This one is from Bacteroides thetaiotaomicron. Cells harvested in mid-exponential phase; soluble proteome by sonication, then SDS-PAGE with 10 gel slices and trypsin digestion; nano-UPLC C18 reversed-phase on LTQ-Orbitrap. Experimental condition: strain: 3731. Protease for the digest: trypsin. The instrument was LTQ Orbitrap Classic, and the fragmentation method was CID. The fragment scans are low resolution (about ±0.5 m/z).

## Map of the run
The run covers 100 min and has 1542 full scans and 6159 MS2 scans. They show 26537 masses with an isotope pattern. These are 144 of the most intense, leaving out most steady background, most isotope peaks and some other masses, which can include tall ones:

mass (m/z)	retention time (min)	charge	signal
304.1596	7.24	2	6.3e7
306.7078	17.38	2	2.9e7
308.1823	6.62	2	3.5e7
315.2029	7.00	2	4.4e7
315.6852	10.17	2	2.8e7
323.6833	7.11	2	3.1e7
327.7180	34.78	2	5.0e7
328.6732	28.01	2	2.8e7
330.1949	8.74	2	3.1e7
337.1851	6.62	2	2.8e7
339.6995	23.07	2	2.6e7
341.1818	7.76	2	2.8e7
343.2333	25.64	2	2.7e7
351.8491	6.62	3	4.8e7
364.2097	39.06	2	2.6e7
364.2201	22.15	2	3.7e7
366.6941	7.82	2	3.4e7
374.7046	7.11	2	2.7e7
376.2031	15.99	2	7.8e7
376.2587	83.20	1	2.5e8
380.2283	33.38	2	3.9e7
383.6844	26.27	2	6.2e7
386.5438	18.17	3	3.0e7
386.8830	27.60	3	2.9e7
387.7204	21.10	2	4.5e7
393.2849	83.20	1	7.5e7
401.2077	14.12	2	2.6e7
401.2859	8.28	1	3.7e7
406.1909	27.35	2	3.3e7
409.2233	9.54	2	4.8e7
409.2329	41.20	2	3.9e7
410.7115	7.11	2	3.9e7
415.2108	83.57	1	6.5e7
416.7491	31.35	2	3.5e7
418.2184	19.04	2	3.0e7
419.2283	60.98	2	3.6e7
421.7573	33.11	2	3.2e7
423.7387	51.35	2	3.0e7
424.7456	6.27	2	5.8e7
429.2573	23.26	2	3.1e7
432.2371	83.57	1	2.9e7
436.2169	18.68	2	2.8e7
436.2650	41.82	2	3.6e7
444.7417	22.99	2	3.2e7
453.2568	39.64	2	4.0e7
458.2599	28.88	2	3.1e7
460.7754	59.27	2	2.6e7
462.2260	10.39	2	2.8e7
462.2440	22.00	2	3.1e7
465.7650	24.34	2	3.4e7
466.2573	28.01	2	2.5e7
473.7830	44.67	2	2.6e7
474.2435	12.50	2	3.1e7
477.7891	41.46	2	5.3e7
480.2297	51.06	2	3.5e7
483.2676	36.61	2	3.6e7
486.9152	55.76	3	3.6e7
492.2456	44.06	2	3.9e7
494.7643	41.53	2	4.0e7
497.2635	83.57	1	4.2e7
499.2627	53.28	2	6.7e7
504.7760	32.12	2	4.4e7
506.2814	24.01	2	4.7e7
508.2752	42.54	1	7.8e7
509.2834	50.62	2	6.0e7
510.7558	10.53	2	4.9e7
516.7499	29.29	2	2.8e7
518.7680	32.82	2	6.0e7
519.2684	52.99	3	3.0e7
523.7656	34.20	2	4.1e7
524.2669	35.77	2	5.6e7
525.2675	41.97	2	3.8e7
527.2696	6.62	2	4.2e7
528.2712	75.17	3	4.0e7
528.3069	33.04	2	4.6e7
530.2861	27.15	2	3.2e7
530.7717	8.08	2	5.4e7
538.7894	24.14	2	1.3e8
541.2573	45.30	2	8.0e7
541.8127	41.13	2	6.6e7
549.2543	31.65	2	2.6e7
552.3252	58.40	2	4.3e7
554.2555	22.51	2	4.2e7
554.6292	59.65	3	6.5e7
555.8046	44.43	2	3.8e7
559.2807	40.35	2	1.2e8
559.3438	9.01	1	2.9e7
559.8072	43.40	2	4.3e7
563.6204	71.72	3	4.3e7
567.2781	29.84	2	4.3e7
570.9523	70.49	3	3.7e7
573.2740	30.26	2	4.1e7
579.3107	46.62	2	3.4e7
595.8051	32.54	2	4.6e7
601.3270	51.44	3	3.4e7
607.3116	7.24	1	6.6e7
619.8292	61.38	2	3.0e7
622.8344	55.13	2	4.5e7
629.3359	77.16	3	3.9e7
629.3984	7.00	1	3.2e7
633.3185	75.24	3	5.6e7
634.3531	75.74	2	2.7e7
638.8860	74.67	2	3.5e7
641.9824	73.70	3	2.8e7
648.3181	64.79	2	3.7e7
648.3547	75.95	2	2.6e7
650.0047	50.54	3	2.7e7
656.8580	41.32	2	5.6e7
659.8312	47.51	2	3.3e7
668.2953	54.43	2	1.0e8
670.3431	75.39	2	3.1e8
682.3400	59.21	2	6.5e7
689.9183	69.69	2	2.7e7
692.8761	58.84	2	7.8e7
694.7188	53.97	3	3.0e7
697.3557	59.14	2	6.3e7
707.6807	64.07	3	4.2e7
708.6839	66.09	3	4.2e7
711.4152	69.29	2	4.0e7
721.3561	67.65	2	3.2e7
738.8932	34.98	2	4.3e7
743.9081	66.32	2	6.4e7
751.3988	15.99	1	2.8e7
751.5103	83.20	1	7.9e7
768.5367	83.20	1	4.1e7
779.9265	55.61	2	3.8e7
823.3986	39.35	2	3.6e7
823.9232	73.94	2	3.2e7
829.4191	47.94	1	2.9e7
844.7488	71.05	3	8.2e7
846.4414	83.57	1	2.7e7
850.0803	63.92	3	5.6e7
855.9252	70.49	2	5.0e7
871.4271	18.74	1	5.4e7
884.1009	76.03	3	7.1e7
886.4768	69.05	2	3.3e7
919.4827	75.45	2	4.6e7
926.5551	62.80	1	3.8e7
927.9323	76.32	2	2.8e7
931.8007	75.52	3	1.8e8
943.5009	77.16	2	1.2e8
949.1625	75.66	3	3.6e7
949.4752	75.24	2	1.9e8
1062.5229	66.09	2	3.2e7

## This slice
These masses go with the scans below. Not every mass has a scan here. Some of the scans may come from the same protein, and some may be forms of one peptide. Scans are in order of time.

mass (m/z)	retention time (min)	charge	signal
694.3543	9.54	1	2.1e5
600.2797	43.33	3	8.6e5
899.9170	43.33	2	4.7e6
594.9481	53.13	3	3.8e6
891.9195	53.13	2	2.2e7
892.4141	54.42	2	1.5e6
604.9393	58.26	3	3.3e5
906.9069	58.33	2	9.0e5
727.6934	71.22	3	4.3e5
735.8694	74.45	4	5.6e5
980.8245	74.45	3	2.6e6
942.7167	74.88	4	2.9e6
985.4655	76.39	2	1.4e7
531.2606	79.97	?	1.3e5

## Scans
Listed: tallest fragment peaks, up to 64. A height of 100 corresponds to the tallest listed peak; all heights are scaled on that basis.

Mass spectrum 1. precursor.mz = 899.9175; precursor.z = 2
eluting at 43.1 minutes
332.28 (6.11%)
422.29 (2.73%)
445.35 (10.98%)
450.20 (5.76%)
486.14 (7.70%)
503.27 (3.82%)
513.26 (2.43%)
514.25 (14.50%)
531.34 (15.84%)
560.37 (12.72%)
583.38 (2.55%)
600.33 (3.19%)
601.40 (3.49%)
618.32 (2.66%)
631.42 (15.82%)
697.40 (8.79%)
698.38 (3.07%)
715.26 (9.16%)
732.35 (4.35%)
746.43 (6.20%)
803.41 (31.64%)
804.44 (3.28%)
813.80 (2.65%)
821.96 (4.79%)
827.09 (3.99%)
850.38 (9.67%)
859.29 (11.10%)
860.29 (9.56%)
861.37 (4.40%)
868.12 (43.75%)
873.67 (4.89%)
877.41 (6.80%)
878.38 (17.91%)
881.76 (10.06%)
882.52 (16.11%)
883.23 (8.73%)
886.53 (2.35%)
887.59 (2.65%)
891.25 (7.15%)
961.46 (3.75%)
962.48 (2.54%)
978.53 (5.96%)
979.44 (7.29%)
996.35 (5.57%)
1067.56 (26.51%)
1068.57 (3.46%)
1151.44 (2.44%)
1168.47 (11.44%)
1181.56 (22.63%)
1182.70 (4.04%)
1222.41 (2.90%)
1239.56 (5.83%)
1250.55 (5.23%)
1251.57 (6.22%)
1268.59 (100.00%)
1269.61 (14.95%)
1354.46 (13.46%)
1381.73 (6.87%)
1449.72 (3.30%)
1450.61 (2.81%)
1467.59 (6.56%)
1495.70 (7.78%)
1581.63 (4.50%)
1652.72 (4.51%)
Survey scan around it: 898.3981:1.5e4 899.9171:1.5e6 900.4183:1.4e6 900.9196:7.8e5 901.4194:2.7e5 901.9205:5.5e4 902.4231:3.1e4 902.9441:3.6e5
Fragment ions: 332.28 = y3; 445.35 = y4; 560.37 = y5; 631.42 = y6; 746.43 = y7; 803.41 = y8; 1067.56 = y10; 1181.56 = y11; 1268.59 = y12; 1381.73 = y13; 1495.70 = y14; 821.96 = y15 2+; 850.38 = y16 2+; 531.34 = b5; 618.32 = b6; 732.35 = b7; 996.35 = b9; 1168.47 = b11; 1239.56 = b12; 1354.46 = b13; 1467.59 = b14; 1581.63 = b15; 1652.72 = b16; 886.53 = y9-H2O; 1250.55 = y12-H2O; 1251.57 = y12-NH3; 513.26 = b5-H2O; 514.25 = b5-NH3; 600.33 = b6-H2O; 601.40 = b6-NH3; 715.26 = b7-NH3; 877.41 = b8-H2O; 878.38 = b8-NH3; 978.53 = b9-H2O; 979.44 = b9-NH3; 1151.44 = b11-NH3; 1449.72 = b14-H2O; 503.27 = a5; 804.44 = y8 13C; 1068.57 = y10 13C; 1182.70 = y11 13C; 1269.61 = y12 13C
Candidates, best first:
* VGM[Oxidation]NISNYTGDADLNAK: near certain
Protein: PorT family protein (BatF92_23910, A0A139KJU6)

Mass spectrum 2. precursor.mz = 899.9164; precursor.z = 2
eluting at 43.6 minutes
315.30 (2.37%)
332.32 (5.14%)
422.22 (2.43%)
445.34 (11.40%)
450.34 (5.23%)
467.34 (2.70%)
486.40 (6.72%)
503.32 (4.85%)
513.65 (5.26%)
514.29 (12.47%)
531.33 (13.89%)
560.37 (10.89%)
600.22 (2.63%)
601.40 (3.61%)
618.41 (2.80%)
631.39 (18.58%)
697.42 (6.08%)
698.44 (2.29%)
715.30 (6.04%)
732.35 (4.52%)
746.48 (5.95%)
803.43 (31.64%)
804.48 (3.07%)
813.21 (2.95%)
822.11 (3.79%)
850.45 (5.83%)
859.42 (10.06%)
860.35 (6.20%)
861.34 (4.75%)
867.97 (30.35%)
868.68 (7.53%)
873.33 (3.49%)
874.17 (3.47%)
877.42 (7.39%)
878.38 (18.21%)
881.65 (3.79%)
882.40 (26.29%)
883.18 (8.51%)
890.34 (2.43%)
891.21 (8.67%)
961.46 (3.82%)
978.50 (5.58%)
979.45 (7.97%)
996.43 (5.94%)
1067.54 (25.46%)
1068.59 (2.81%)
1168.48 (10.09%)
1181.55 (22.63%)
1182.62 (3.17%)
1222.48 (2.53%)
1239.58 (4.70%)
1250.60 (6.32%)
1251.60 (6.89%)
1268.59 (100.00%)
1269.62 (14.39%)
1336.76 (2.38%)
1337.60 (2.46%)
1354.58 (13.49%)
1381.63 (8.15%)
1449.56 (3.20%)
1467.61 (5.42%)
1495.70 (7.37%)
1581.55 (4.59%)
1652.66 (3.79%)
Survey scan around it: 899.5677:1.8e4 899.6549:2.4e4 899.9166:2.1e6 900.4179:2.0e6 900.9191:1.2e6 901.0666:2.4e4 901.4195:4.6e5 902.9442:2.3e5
Same precursor as scan 1. Shared peaks include scan 1's y8, y10, y11, y12, y13, y14, y15 2+ and y16 2+.
Fragment ions: 332.32 = y3; 445.34 = y4; 560.37 = y5; 631.39 = y6; 746.48 = y7; 803.43 = y8; 1067.54 = y10; 1181.55 = y11; 1268.59 = y12; 1381.63 = y13; 1495.70 = y14; 822.11 = y15 2+; 850.45 = y16 2+; 531.33 = b5; 618.41 = b6; 732.35 = b7; 996.43 = b9; 1168.48 = b11; 1239.58 = b12; 1354.58 = b13; 1467.61 = b14; 1652.66 = b16; 1250.60 = y12-H2O; 1251.60 = y12-NH3; 514.29 = b5-NH3; 600.22 = b6-H2O; 601.40 = b6-NH3; 715.30 = b7-NH3; 877.42 = b8-H2O; 878.38 = b8-NH3; 978.50 = b9-H2O; 979.45 = b9-NH3; 1222.48 = b12-NH3; 1337.60 = b13-NH3; 503.32 = a5; 891.21 = prec-H2O 2+; 804.48 = y8 13C; 1068.59 = y10 13C; 1182.62 = y11 13C; 1269.62 = y12 13C
Candidates, best first:
* VGM[Oxidation]NISNYTGDADLNAK: near certain
Protein: PorT family protein (BatF92_23910, A0A139KJU6)

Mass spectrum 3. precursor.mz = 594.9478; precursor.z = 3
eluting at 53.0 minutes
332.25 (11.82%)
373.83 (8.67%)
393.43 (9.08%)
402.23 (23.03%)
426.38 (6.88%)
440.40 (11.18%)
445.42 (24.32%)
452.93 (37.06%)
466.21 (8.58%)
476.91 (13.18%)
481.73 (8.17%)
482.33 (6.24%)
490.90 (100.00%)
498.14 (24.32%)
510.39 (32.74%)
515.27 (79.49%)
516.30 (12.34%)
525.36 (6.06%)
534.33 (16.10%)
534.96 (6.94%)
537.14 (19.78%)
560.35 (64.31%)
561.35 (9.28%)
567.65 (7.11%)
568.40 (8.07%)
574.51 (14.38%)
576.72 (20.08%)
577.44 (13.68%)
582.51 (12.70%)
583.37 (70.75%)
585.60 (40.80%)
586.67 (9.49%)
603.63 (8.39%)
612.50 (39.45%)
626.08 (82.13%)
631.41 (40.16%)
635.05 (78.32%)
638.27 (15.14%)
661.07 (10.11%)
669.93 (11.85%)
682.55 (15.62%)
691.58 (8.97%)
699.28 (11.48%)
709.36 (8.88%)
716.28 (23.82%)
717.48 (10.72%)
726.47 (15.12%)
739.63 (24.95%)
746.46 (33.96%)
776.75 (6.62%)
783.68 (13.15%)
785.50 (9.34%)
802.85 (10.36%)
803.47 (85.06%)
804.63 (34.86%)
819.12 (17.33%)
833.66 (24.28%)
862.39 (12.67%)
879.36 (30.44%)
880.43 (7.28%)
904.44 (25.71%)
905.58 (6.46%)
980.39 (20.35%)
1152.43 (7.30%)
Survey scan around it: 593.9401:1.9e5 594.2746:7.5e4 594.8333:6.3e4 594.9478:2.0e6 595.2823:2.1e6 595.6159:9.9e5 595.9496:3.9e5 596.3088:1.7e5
Compared with scan 2, the neutral mass is about 16.00 Da lighter. Recurring here: that scan's y3, y4, y5, y6, y7 and y8. Shifted by that mass: that scan's b5 to 515.27, b7 to 716.28, b9 to 980.39, b11 to 1152.43.
Fragment ions: 332.25 = y3; 445.42 = y4; 560.35 = y5; 631.41 = y6; 746.46 = y7; 373.83 = y7 2+; 803.47 = y8; 904.44 = y9; 452.93 = y9 2+; 534.33 = y10 2+; 635.05 = y12 2+; 691.58 = y13 2+; 515.27 = b5; 716.28 = b7; 879.36 = b8; 440.40 = b8 2+; 980.39 = b9; 490.90 = b9 2+; 1152.43 = b11; 576.72 = b11 2+; 612.50 = b12 2+; 669.93 = b13 2+; 726.47 = b14 2+; 783.68 = b15 2+; 819.12 = b16 2+; 393.43 = y8-H2O 2+; 525.36 = y10-H2O 2+; 682.55 = y13-H2O 2+; 481.73 = b9-H2O 2+; 510.39 = b10-H2O 2+; 567.65 = b11-H2O 2+; 661.07 = b13-H2O 2+; 402.23 = b4 or y8 2+; 516.30 = b5 13C; 561.35 = y5 13C; 717.48 = b7 13C; 804.63 = y8 13C; 880.43 = b8 13C; 905.58 = y9 13C
Candidates, best first:
* VGMNISNYTGDADLNAK: near certain
Protein: PorT family protein (BatF92_23910, A0A139KJU6)

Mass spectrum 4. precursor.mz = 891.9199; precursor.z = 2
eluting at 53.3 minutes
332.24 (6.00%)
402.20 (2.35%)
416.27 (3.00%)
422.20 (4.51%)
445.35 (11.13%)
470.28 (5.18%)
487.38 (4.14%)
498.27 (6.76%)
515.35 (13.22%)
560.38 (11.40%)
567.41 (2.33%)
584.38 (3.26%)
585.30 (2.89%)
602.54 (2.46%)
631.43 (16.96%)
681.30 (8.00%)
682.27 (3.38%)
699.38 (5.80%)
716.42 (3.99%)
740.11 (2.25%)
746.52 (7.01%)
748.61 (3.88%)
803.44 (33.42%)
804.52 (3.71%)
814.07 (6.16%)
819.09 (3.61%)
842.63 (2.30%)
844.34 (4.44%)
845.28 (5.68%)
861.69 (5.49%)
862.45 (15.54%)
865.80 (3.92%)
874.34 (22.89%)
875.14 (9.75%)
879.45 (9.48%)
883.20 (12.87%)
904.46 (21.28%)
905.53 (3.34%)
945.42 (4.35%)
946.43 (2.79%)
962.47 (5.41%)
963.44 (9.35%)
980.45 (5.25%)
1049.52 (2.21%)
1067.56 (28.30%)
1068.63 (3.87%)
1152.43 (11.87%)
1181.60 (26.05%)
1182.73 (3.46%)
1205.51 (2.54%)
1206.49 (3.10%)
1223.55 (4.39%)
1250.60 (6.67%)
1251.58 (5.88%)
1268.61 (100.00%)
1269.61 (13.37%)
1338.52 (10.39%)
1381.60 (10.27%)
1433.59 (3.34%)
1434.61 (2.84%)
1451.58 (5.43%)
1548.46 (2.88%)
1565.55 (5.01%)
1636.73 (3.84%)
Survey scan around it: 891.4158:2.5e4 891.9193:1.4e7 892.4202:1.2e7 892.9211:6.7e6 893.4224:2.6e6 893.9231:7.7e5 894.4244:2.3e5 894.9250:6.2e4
Same neutral mass as scan 3, in a different charge state and at about the same time. Recurring here: that scan's b11, y3, y4, y5, y6, y7, y8 and y9.
Fragment ions: 332.24 = y3; 445.35 = y4; 560.38 = y5; 631.43 = y6; 746.52 = y7; 803.44 = y8; 904.46 = y9; 1067.56 = y10; 1181.60 = y11; 1268.61 = y12; 1381.60 = y13; 748.61 = y14 2+; 814.07 = y15 2+; 842.63 = y16 2+; 402.20 = b4; 515.35 = b5; 716.42 = b7; 879.45 = b8; 980.45 = b9; 1152.43 = b11; 1223.55 = b12; 1338.52 = b13; 1451.58 = b14; 1636.73 = b16; 1049.52 = y10-H2O; 1250.60 = y12-H2O; 498.27 = b5-NH3; 584.38 = b6-H2O; 699.38 = b7-NH3; 862.45 = b8-NH3; 962.47 = b9-H2O; 963.44 = b9-NH3; 1205.51 = b12-H2O; 1206.49 = b12-NH3; 1433.59 = b14-H2O; 487.38 = a5; 883.20 = prec-H2O 2+; 804.52 = y8 13C; 905.53 = y9 13C; 1068.63 = y10 13C; 1182.73 = y11 13C; 1269.61 = y12 13C
Candidates, best first:
* VGMNISNYTGDADLNAK: near certain
Protein: PorT family protein (BatF92_23910, A0A139KJU6)

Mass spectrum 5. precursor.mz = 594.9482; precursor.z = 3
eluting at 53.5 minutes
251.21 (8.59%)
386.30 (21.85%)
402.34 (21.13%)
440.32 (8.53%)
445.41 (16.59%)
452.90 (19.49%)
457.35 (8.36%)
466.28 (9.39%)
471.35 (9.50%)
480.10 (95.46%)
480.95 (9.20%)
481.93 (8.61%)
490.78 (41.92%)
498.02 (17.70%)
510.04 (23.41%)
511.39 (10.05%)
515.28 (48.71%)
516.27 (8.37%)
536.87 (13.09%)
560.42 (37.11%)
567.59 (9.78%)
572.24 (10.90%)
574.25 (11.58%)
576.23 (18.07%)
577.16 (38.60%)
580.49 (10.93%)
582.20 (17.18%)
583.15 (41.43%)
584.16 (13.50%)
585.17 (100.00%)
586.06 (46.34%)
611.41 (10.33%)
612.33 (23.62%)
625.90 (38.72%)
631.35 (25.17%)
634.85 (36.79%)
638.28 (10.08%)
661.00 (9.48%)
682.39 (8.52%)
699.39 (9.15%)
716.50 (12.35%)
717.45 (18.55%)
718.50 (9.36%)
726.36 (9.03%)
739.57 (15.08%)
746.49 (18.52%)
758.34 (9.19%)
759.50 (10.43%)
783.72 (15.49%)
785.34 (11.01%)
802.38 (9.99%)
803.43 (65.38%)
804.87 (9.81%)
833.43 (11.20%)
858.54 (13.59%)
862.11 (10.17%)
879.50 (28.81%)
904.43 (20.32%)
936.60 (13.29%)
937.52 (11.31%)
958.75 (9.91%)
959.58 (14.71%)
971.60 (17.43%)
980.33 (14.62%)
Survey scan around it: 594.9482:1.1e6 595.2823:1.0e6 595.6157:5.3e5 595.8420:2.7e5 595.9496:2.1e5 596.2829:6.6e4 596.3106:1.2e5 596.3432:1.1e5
The same precursor as scan 3. Shared peaks include scan 3's y4, y5, y6, y7, y8, y9, y9 2+ and y12 2+.
Fragment ions: 445.41 = y4; 560.42 = y5; 631.35 = y6; 746.49 = y7; 803.43 = y8; 904.43 = y9; 452.90 = y9 2+; 634.85 = y12 2+; 515.28 = b5; 716.50 = b7; 879.50 = b8; 440.32 = b8 2+; 490.78 = b9 2+; 577.16 = b11 2+; 612.33 = b12 2+; 726.36 = b14 2+; 783.72 = b15 2+; 699.39 = b7-NH3; 402.34 = b4 or y8 2+; 516.27 = b5 13C
Candidates, best first:
* VGMNISNYTGDADLNAK: near certain
Protein: PorT family protein (BatF92_23910, A0A139KJU6)

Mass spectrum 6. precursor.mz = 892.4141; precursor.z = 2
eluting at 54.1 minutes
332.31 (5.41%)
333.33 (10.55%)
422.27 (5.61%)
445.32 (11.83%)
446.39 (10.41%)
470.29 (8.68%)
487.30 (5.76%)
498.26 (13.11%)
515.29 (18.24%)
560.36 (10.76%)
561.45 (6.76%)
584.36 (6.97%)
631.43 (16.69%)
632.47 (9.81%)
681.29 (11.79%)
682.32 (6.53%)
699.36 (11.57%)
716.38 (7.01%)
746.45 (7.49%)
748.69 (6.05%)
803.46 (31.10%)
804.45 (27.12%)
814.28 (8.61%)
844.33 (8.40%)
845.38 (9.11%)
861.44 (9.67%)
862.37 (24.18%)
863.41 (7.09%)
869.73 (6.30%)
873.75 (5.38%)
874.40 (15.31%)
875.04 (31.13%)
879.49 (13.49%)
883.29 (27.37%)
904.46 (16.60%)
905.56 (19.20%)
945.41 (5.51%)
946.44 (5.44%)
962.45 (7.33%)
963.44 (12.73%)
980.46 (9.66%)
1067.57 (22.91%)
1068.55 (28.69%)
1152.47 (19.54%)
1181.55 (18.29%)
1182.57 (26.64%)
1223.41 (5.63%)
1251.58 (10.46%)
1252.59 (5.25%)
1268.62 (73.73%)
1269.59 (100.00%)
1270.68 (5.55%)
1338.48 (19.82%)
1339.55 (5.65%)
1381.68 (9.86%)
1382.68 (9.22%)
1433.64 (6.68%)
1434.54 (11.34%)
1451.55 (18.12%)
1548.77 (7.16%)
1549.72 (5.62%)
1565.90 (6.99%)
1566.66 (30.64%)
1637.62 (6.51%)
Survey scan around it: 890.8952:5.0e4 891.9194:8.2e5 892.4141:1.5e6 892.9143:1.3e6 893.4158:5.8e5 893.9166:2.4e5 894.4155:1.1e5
Compared with scan 4, this peptide measures about 0.99 Da heavier. Shared peaks include scan 4's b5, b7, b8, b9, b11, b13 and b14.
Fragment ions: 333.33 = y3; 804.45 = y8; 905.56 = y9; 1068.55 = y10; 1182.57 = y11; 1269.59 = y12; 1382.68 = y13; 515.29 = b5; 716.38 = b7; 879.49 = b8; 980.46 = b9; 1152.47 = b11; 1338.48 = b13; 1451.55 = b14; 1566.66 = b15; 1637.62 = b16; 1251.58 = y12-H2O; 498.26 = b5-NH3; 584.36 = b6-H2O; 699.36 = b7-NH3; 861.44 = b8-H2O; 862.37 = b8-NH3; 962.45 = b9-H2O; 963.44 = b9-NH3; 1433.64 = b14-H2O; 1548.77 = b15-H2O; 487.30 = a5; 883.29 = prec-H2O 2+; 863.41 = b8-NH3 13C; 1270.68 = y12 13C; 1339.55 = b13 13C
Candidates, best first:
* VGMNISNYTGDADLN[Deamidated]AK: very likely
* VGMNISNYTGDADLNAK picked at isotope +1: long shot
Protein: PorT family protein (BatF92_23910, A0A139KJU6)

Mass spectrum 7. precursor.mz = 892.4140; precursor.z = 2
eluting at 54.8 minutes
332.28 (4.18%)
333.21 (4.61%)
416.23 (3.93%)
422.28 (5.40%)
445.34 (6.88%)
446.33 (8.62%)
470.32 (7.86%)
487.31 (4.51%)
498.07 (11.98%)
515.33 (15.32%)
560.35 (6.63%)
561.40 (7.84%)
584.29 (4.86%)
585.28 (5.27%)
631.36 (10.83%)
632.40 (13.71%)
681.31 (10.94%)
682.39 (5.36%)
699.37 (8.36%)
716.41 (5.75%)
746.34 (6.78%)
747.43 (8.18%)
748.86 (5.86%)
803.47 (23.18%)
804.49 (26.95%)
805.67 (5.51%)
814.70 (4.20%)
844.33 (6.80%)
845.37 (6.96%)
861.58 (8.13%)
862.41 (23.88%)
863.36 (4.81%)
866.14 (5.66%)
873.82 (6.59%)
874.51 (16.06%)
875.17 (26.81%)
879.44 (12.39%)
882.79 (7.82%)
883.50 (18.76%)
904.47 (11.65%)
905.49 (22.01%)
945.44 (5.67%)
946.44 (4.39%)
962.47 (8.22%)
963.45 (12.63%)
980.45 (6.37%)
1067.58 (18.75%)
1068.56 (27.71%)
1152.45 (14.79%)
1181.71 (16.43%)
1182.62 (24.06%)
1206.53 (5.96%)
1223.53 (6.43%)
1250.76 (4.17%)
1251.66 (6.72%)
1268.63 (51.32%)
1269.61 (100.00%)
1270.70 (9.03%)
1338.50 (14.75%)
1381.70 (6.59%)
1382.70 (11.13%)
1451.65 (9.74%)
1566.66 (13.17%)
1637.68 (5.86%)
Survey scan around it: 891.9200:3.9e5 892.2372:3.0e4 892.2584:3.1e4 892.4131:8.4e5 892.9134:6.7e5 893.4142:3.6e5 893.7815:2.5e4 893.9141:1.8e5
Same precursor as scan 6. Shared peaks include scan 6's b16, y3, y8, y9, y10, y11, y12 and y13.
Fragment ions: 333.21 = y3; 446.33 = y4; 561.40 = y5; 632.40 = y6; 747.43 = y7; 804.49 = y8; 905.49 = y9; 1068.56 = y10; 1182.62 = y11; 1269.61 = y12; 1382.70 = y13; 748.86 = y14 2+; 515.33 = b5; 716.41 = b7; 879.44 = b8; 980.45 = b9; 1152.45 = b11; 1223.53 = b12; 1338.50 = b13; 1451.65 = b14; 1566.66 = b15; 1637.68 = b16; 1251.66 = y12-H2O; 584.29 = b6-H2O; 585.28 = b6-NH3; 699.37 = b7-NH3; 862.41 = b8-NH3; 962.47 = b9-H2O; 963.45 = b9-NH3; 1206.53 = b12-NH3; 487.31 = a5; 883.50 = prec-H2O 2+; 805.67 = y8 13C; 863.36 = b8-NH3 13C; 1270.70 = y12 13C
Candidates, best first:
* VGMNISNYTGDADLN[Deamidated]AK: near certain
Protein: PorT family protein (BatF92_23910, A0A139KJU6)

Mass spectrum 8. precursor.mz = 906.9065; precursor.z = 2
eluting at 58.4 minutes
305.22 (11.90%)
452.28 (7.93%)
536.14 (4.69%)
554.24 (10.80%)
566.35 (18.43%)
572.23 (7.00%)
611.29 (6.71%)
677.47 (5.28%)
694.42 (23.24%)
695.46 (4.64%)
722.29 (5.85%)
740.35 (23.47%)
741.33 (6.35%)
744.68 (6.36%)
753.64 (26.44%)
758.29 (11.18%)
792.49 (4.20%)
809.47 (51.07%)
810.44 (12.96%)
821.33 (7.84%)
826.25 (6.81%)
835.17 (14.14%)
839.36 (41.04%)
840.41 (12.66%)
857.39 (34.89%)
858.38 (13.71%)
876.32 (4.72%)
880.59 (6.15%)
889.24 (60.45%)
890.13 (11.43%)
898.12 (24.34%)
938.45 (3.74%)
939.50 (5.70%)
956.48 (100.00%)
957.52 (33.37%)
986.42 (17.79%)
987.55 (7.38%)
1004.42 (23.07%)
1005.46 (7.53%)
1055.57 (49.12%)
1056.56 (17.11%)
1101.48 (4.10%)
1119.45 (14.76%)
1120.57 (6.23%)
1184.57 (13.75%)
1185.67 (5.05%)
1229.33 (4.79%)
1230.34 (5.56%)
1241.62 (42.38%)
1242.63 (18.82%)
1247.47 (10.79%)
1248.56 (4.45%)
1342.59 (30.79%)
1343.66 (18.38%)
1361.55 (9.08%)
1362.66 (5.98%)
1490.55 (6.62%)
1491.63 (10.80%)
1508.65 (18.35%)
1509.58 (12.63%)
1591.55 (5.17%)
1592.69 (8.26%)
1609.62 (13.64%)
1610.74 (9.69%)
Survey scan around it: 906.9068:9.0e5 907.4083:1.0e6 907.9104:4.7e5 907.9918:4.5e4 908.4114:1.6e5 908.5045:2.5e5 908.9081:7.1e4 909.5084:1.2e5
Fragment ions: 305.22 = y3; 452.28 = y4; 566.35 = y5; 694.42 = y6; 809.47 = y7; 956.48 = y8; 1055.57 = y9; 1184.57 = y10; 1241.62 = y11; 1342.59 = y12; 753.64 = y13 2+; 835.17 = y14 2+; 572.23 = b5; 758.29 = b7; 857.39 = b8; 1004.42 = b9; 1119.45 = b10; 1247.47 = b11; 1361.55 = b12; 1508.65 = b13; 1609.62 = b14; 677.47 = y6-NH3; 792.49 = y7-NH3; 938.45 = y8-H2O; 939.50 = y8-NH3; 554.24 = b5-H2O; 611.29 = b6-H2O; 740.35 = b7-H2O; 839.36 = b8-H2O; 986.42 = b9-H2O; 1101.48 = b10-H2O; 1490.55 = b13-H2O; 1491.63 = b13-NH3; 1591.55 = b14-H2O; 1592.69 = b14-NH3; 898.12 = prec-H2O 2+; 695.46 = y6 13C; 810.44 = y7 13C; 840.41 = b8-H2O 13C; 858.38 = b8 13C; 957.52 = y8 13C; 987.55 = b9-H2O 13C; 1005.46 = b9 13C; 1056.56 = y9 13C; 1120.57 = b10 13C; 1185.67 = y10 13C; 1242.63 = y11 13C; 1248.56 = b11 13C; 1343.66 = y12 13C; 1362.66 = b12 13C; 1509.58 = b13 13C; 1610.74 = b14 13C
Candidates, best first:
* GSYYTGEVFDQNFTGK: near certain
Protein: Peptidyl-prolyl cis-trans isomerase (DW011_03440, A0A139KED9)

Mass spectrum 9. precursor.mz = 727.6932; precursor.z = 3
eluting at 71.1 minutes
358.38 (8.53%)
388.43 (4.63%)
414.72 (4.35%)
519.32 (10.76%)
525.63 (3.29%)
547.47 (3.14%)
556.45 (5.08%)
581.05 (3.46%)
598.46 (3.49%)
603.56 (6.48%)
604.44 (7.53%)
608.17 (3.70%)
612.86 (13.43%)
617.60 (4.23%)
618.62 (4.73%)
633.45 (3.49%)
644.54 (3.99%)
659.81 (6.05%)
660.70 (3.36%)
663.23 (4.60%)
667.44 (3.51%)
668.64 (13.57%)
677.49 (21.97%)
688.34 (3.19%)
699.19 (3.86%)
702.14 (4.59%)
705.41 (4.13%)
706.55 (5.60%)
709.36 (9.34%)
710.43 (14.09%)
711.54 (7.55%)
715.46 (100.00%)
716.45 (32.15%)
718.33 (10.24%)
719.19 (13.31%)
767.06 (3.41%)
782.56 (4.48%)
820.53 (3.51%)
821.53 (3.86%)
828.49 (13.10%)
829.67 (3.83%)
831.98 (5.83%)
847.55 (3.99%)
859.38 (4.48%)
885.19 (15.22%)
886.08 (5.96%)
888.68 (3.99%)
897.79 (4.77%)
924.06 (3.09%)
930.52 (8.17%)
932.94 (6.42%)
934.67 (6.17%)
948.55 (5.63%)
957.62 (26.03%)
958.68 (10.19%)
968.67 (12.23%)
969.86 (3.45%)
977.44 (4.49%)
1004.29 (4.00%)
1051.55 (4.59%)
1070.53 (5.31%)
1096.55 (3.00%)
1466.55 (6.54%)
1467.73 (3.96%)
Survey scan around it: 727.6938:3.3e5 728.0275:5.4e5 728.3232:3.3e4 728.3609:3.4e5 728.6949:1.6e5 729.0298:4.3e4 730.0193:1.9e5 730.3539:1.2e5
Fragment ions: 519.32 = y5; 715.46 = y7; 358.38 = y7 2+; 828.49 = y8; 957.62 = y9; 617.60 = y11 2+; 948.55 = b9; 556.45 = b10 2+; 612.86 = b11 2+; 677.49 = b12 2+; 782.56 = b14 2+; 831.98 = b15 2+; 932.94 = b17 2+; 968.67 = b18 2+; 930.52 = b9-H2O; 668.64 = b12-H2O 2+; 716.45 = y7 13C; 829.67 = y8 13C; 958.68 = y9 13C
Candidates, best first:
* KDGN[Deamidated]SINAM[Oxidation]YLELPVMAAAR: very likely
* KDGNSIN[Deamidated]AM[Oxidation]YLELPVMAAAR: long shot
Protein: PorT family protein (BatF92_23910, A0A139KJU6)

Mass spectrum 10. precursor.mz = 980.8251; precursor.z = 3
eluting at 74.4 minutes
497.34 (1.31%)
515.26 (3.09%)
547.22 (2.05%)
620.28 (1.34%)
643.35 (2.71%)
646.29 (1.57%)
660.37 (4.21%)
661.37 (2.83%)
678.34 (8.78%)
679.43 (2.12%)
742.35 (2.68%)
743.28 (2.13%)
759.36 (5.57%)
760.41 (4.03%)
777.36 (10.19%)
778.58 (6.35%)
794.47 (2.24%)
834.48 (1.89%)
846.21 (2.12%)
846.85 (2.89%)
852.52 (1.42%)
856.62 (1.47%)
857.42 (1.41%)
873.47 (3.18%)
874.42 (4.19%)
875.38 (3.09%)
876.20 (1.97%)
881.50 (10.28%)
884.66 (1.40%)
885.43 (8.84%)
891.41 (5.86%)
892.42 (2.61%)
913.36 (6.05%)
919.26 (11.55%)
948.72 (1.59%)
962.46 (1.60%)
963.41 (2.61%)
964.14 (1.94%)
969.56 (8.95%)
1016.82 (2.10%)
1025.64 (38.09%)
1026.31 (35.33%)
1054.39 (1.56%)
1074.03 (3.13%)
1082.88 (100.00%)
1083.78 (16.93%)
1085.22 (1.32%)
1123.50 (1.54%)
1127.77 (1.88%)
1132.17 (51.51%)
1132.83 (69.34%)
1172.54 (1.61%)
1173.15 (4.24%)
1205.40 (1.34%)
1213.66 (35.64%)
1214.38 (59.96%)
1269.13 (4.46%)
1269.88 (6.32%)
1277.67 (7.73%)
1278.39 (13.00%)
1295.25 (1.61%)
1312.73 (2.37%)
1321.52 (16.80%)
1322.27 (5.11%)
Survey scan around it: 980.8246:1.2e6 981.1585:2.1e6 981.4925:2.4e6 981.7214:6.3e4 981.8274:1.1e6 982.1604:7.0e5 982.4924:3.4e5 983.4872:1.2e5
Fragment ions: 885.43 = y16 2+; 1025.64 = y19 2+; 1082.88 = y20 2+; 1132.17 = y21 2+; 1213.66 = y22 2+; 1277.67 = y23 2+; 1321.52 = y24 2+; 881.50 = y24 3+; 919.26 = y25 3+; 515.26 = b5; 678.34 = b6; 777.36 = b7; 891.41 = b8; 660.37 = b6-H2O; 759.36 = b7-H2O; 873.47 = b8-H2O; 874.42 = b8-NH3; 679.43 = b6 13C; 892.42 = b8 13C
Candidates, best first:
* GELSQYVNPAINVAIEDGHVTLTENEK: very likely
Protein: Large ribosomal subunit protein uL6 (rplF, Q8A491)

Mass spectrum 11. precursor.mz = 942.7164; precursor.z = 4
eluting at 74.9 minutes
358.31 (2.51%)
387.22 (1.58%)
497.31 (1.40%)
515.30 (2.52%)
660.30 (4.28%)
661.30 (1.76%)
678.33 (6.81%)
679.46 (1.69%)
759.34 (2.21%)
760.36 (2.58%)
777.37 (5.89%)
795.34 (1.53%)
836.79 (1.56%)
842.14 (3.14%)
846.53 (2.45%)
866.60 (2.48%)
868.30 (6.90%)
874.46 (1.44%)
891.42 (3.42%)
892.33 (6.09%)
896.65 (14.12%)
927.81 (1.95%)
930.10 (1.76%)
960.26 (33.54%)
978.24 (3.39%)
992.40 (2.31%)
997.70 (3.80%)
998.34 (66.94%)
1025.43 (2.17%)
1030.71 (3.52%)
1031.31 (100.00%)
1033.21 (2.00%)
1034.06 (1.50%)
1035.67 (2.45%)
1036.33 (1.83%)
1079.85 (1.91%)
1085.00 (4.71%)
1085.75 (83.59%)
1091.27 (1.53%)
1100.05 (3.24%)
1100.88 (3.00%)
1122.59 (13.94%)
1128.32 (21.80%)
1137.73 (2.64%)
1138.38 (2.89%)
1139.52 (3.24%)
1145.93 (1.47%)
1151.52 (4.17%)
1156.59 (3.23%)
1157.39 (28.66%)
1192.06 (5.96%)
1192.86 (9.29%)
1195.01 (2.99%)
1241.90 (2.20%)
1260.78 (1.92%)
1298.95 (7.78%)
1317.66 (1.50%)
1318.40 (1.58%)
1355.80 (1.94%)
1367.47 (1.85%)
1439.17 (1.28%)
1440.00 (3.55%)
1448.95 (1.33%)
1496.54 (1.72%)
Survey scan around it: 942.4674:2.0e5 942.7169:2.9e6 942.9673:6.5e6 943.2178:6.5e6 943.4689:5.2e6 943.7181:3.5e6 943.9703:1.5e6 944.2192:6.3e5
Relative to scan 10, the neutral mass is about 827.38 Da heavier. The peaks in common include scan 10's b5, b6, b7 and b8. Moved by the same mass, divided by the ion's charge: scan 10's y16 2+ to 1298.95 (y23 2+ here), y24 3+ to 1157.39 (y31 3+ here).
Fragment ions: 358.31 = y3; 846.53 = y7; 978.24 = y17 2+; 1035.67 = y18 2+; 1100.05 = y19 2+; 1156.59 = y20 2+; 1192.06 = y21 2+; 1241.90 = y22 2+; 1298.95 = y23 2+; 960.26 = y26 3+; 1031.31 = y28 3+; 1128.32 = y30 3+; 1157.39 = y31 3+; 515.30 = b5; 678.33 = b6; 777.37 = b7; 891.42 = b8; 660.30 = b6-H2O; 759.34 = b7-H2O; 760.36 = b7-NH3; 661.30 = b6-H2O 13C; 679.46 = b6 13C
Candidates, best first:
* GELSQYVNPAINVAIEDGHVTLTENEKEMIDNPK: very likely
Protein: Large ribosomal subunit protein uL6 (rplF, Q8A491)

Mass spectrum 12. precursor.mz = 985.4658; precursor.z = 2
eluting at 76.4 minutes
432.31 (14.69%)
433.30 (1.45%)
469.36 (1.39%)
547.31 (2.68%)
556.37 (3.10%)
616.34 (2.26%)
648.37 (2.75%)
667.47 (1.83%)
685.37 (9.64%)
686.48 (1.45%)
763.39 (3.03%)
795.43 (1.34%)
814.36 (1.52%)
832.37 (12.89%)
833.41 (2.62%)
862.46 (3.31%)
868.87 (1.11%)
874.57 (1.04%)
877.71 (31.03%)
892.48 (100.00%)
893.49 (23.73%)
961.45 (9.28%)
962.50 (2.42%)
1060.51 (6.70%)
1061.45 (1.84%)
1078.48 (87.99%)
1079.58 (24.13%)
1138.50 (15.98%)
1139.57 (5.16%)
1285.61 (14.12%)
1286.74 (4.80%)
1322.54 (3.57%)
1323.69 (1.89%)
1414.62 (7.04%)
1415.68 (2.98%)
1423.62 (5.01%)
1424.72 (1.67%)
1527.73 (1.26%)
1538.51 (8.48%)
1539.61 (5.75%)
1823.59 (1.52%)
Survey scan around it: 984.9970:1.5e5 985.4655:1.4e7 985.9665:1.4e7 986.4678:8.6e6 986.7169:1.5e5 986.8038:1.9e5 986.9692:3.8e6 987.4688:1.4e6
Fragment ions: 432.31 = y4; 547.31 = y5; 648.37 = y6; 795.43 = y7; 892.48 = y8; 1138.50 = y10; 1285.61 = y11; 1414.62 = y12; 877.71 = y15 2+; 556.37 = b5; 685.37 = b6; 832.37 = b7; 1078.48 = b9; 1322.54 = b11; 1423.62 = b12; 1538.51 = b13; 814.36 = b7-H2O; 961.45 = b8-H2O; 1060.51 = b9-H2O; 433.30 = y4 13C; 686.48 = b6 13C; 833.41 = b7 13C; 893.49 = y8 13C; 962.50 = b8-H2O 13C; 1061.45 = b9-H2O 13C; 1079.58 = b9 13C; 1139.57 = y10 13C; 1286.74 = y11 13C; 1323.69 = b11 13C; 1415.68 = y12 13C; 1424.72 = b12 13C; 1539.61 = b13 13C
Candidates, best first:
* TDPELEFFVPFTDPGMK: near certain
Protein: Peptidyl-prolyl cis-trans isomerase (DW011_03440, A0A139KED9)

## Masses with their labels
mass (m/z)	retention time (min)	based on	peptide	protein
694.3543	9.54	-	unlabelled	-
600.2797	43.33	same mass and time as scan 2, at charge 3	VGM[Oxidation]NISNYTGDADLNAK	PorT family protein (A0A139KJU6)
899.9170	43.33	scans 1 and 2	VGM[Oxidation]NISNYTGDADLNAK	PorT family protein (A0A139KJU6)
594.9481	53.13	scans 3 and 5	VGMNISNYTGDADLNAK	PorT family protein (A0A139KJU6)
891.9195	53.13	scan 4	VGMNISNYTGDADLNAK	PorT family protein (A0A139KJU6)
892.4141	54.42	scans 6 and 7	VGMNISNYTGDADLN[Deamidated]AK	PorT family protein (A0A139KJU6)
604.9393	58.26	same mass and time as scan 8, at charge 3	GSYYTGEVFDQNFTGK	Peptidyl-prolyl cis-trans isomerase (A0A139KED9)
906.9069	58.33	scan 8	GSYYTGEVFDQNFTGK	Peptidyl-prolyl cis-trans isomerase (A0A139KED9)
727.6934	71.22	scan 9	KDGN[Deamidated]SINAM[Oxidation]YLELPVMAAAR (site uncertain)	PorT family protein (A0A139KJU6)
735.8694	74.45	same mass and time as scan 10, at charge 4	GELSQYVNPAINVAIEDGHVTLTENEK	rplF
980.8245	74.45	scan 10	GELSQYVNPAINVAIEDGHVTLTENEK	rplF
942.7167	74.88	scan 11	GELSQYVNPAINVAIEDGHVTLTENEKEMIDNPK	rplF
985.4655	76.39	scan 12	TDPELEFFVPFTDPGMK	Peptidyl-prolyl cis-trans isomerase (A0A139KED9)
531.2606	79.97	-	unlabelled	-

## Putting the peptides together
- Scans 1, 2, 3, 4, 5, 6, 7 and 9: 2 peptides of PorT family protein (BatF92_23910, A0A139KJU6). These scans cover residues 28-44 and 76-95 of its 190 residues.
- Scans 8 and 12: 2 peptides of Peptidyl-prolyl cis-trans isomerase (DW011_03440, A0A139KED9). These scans cover residues 51-67 and 94-109 of its 189 residues.
- Scans 10 and 11: 2 peptides of Large ribosomal subunit protein uL6 (rplF, Q8A491). These scans cover residues 31-64 of its 189 residues.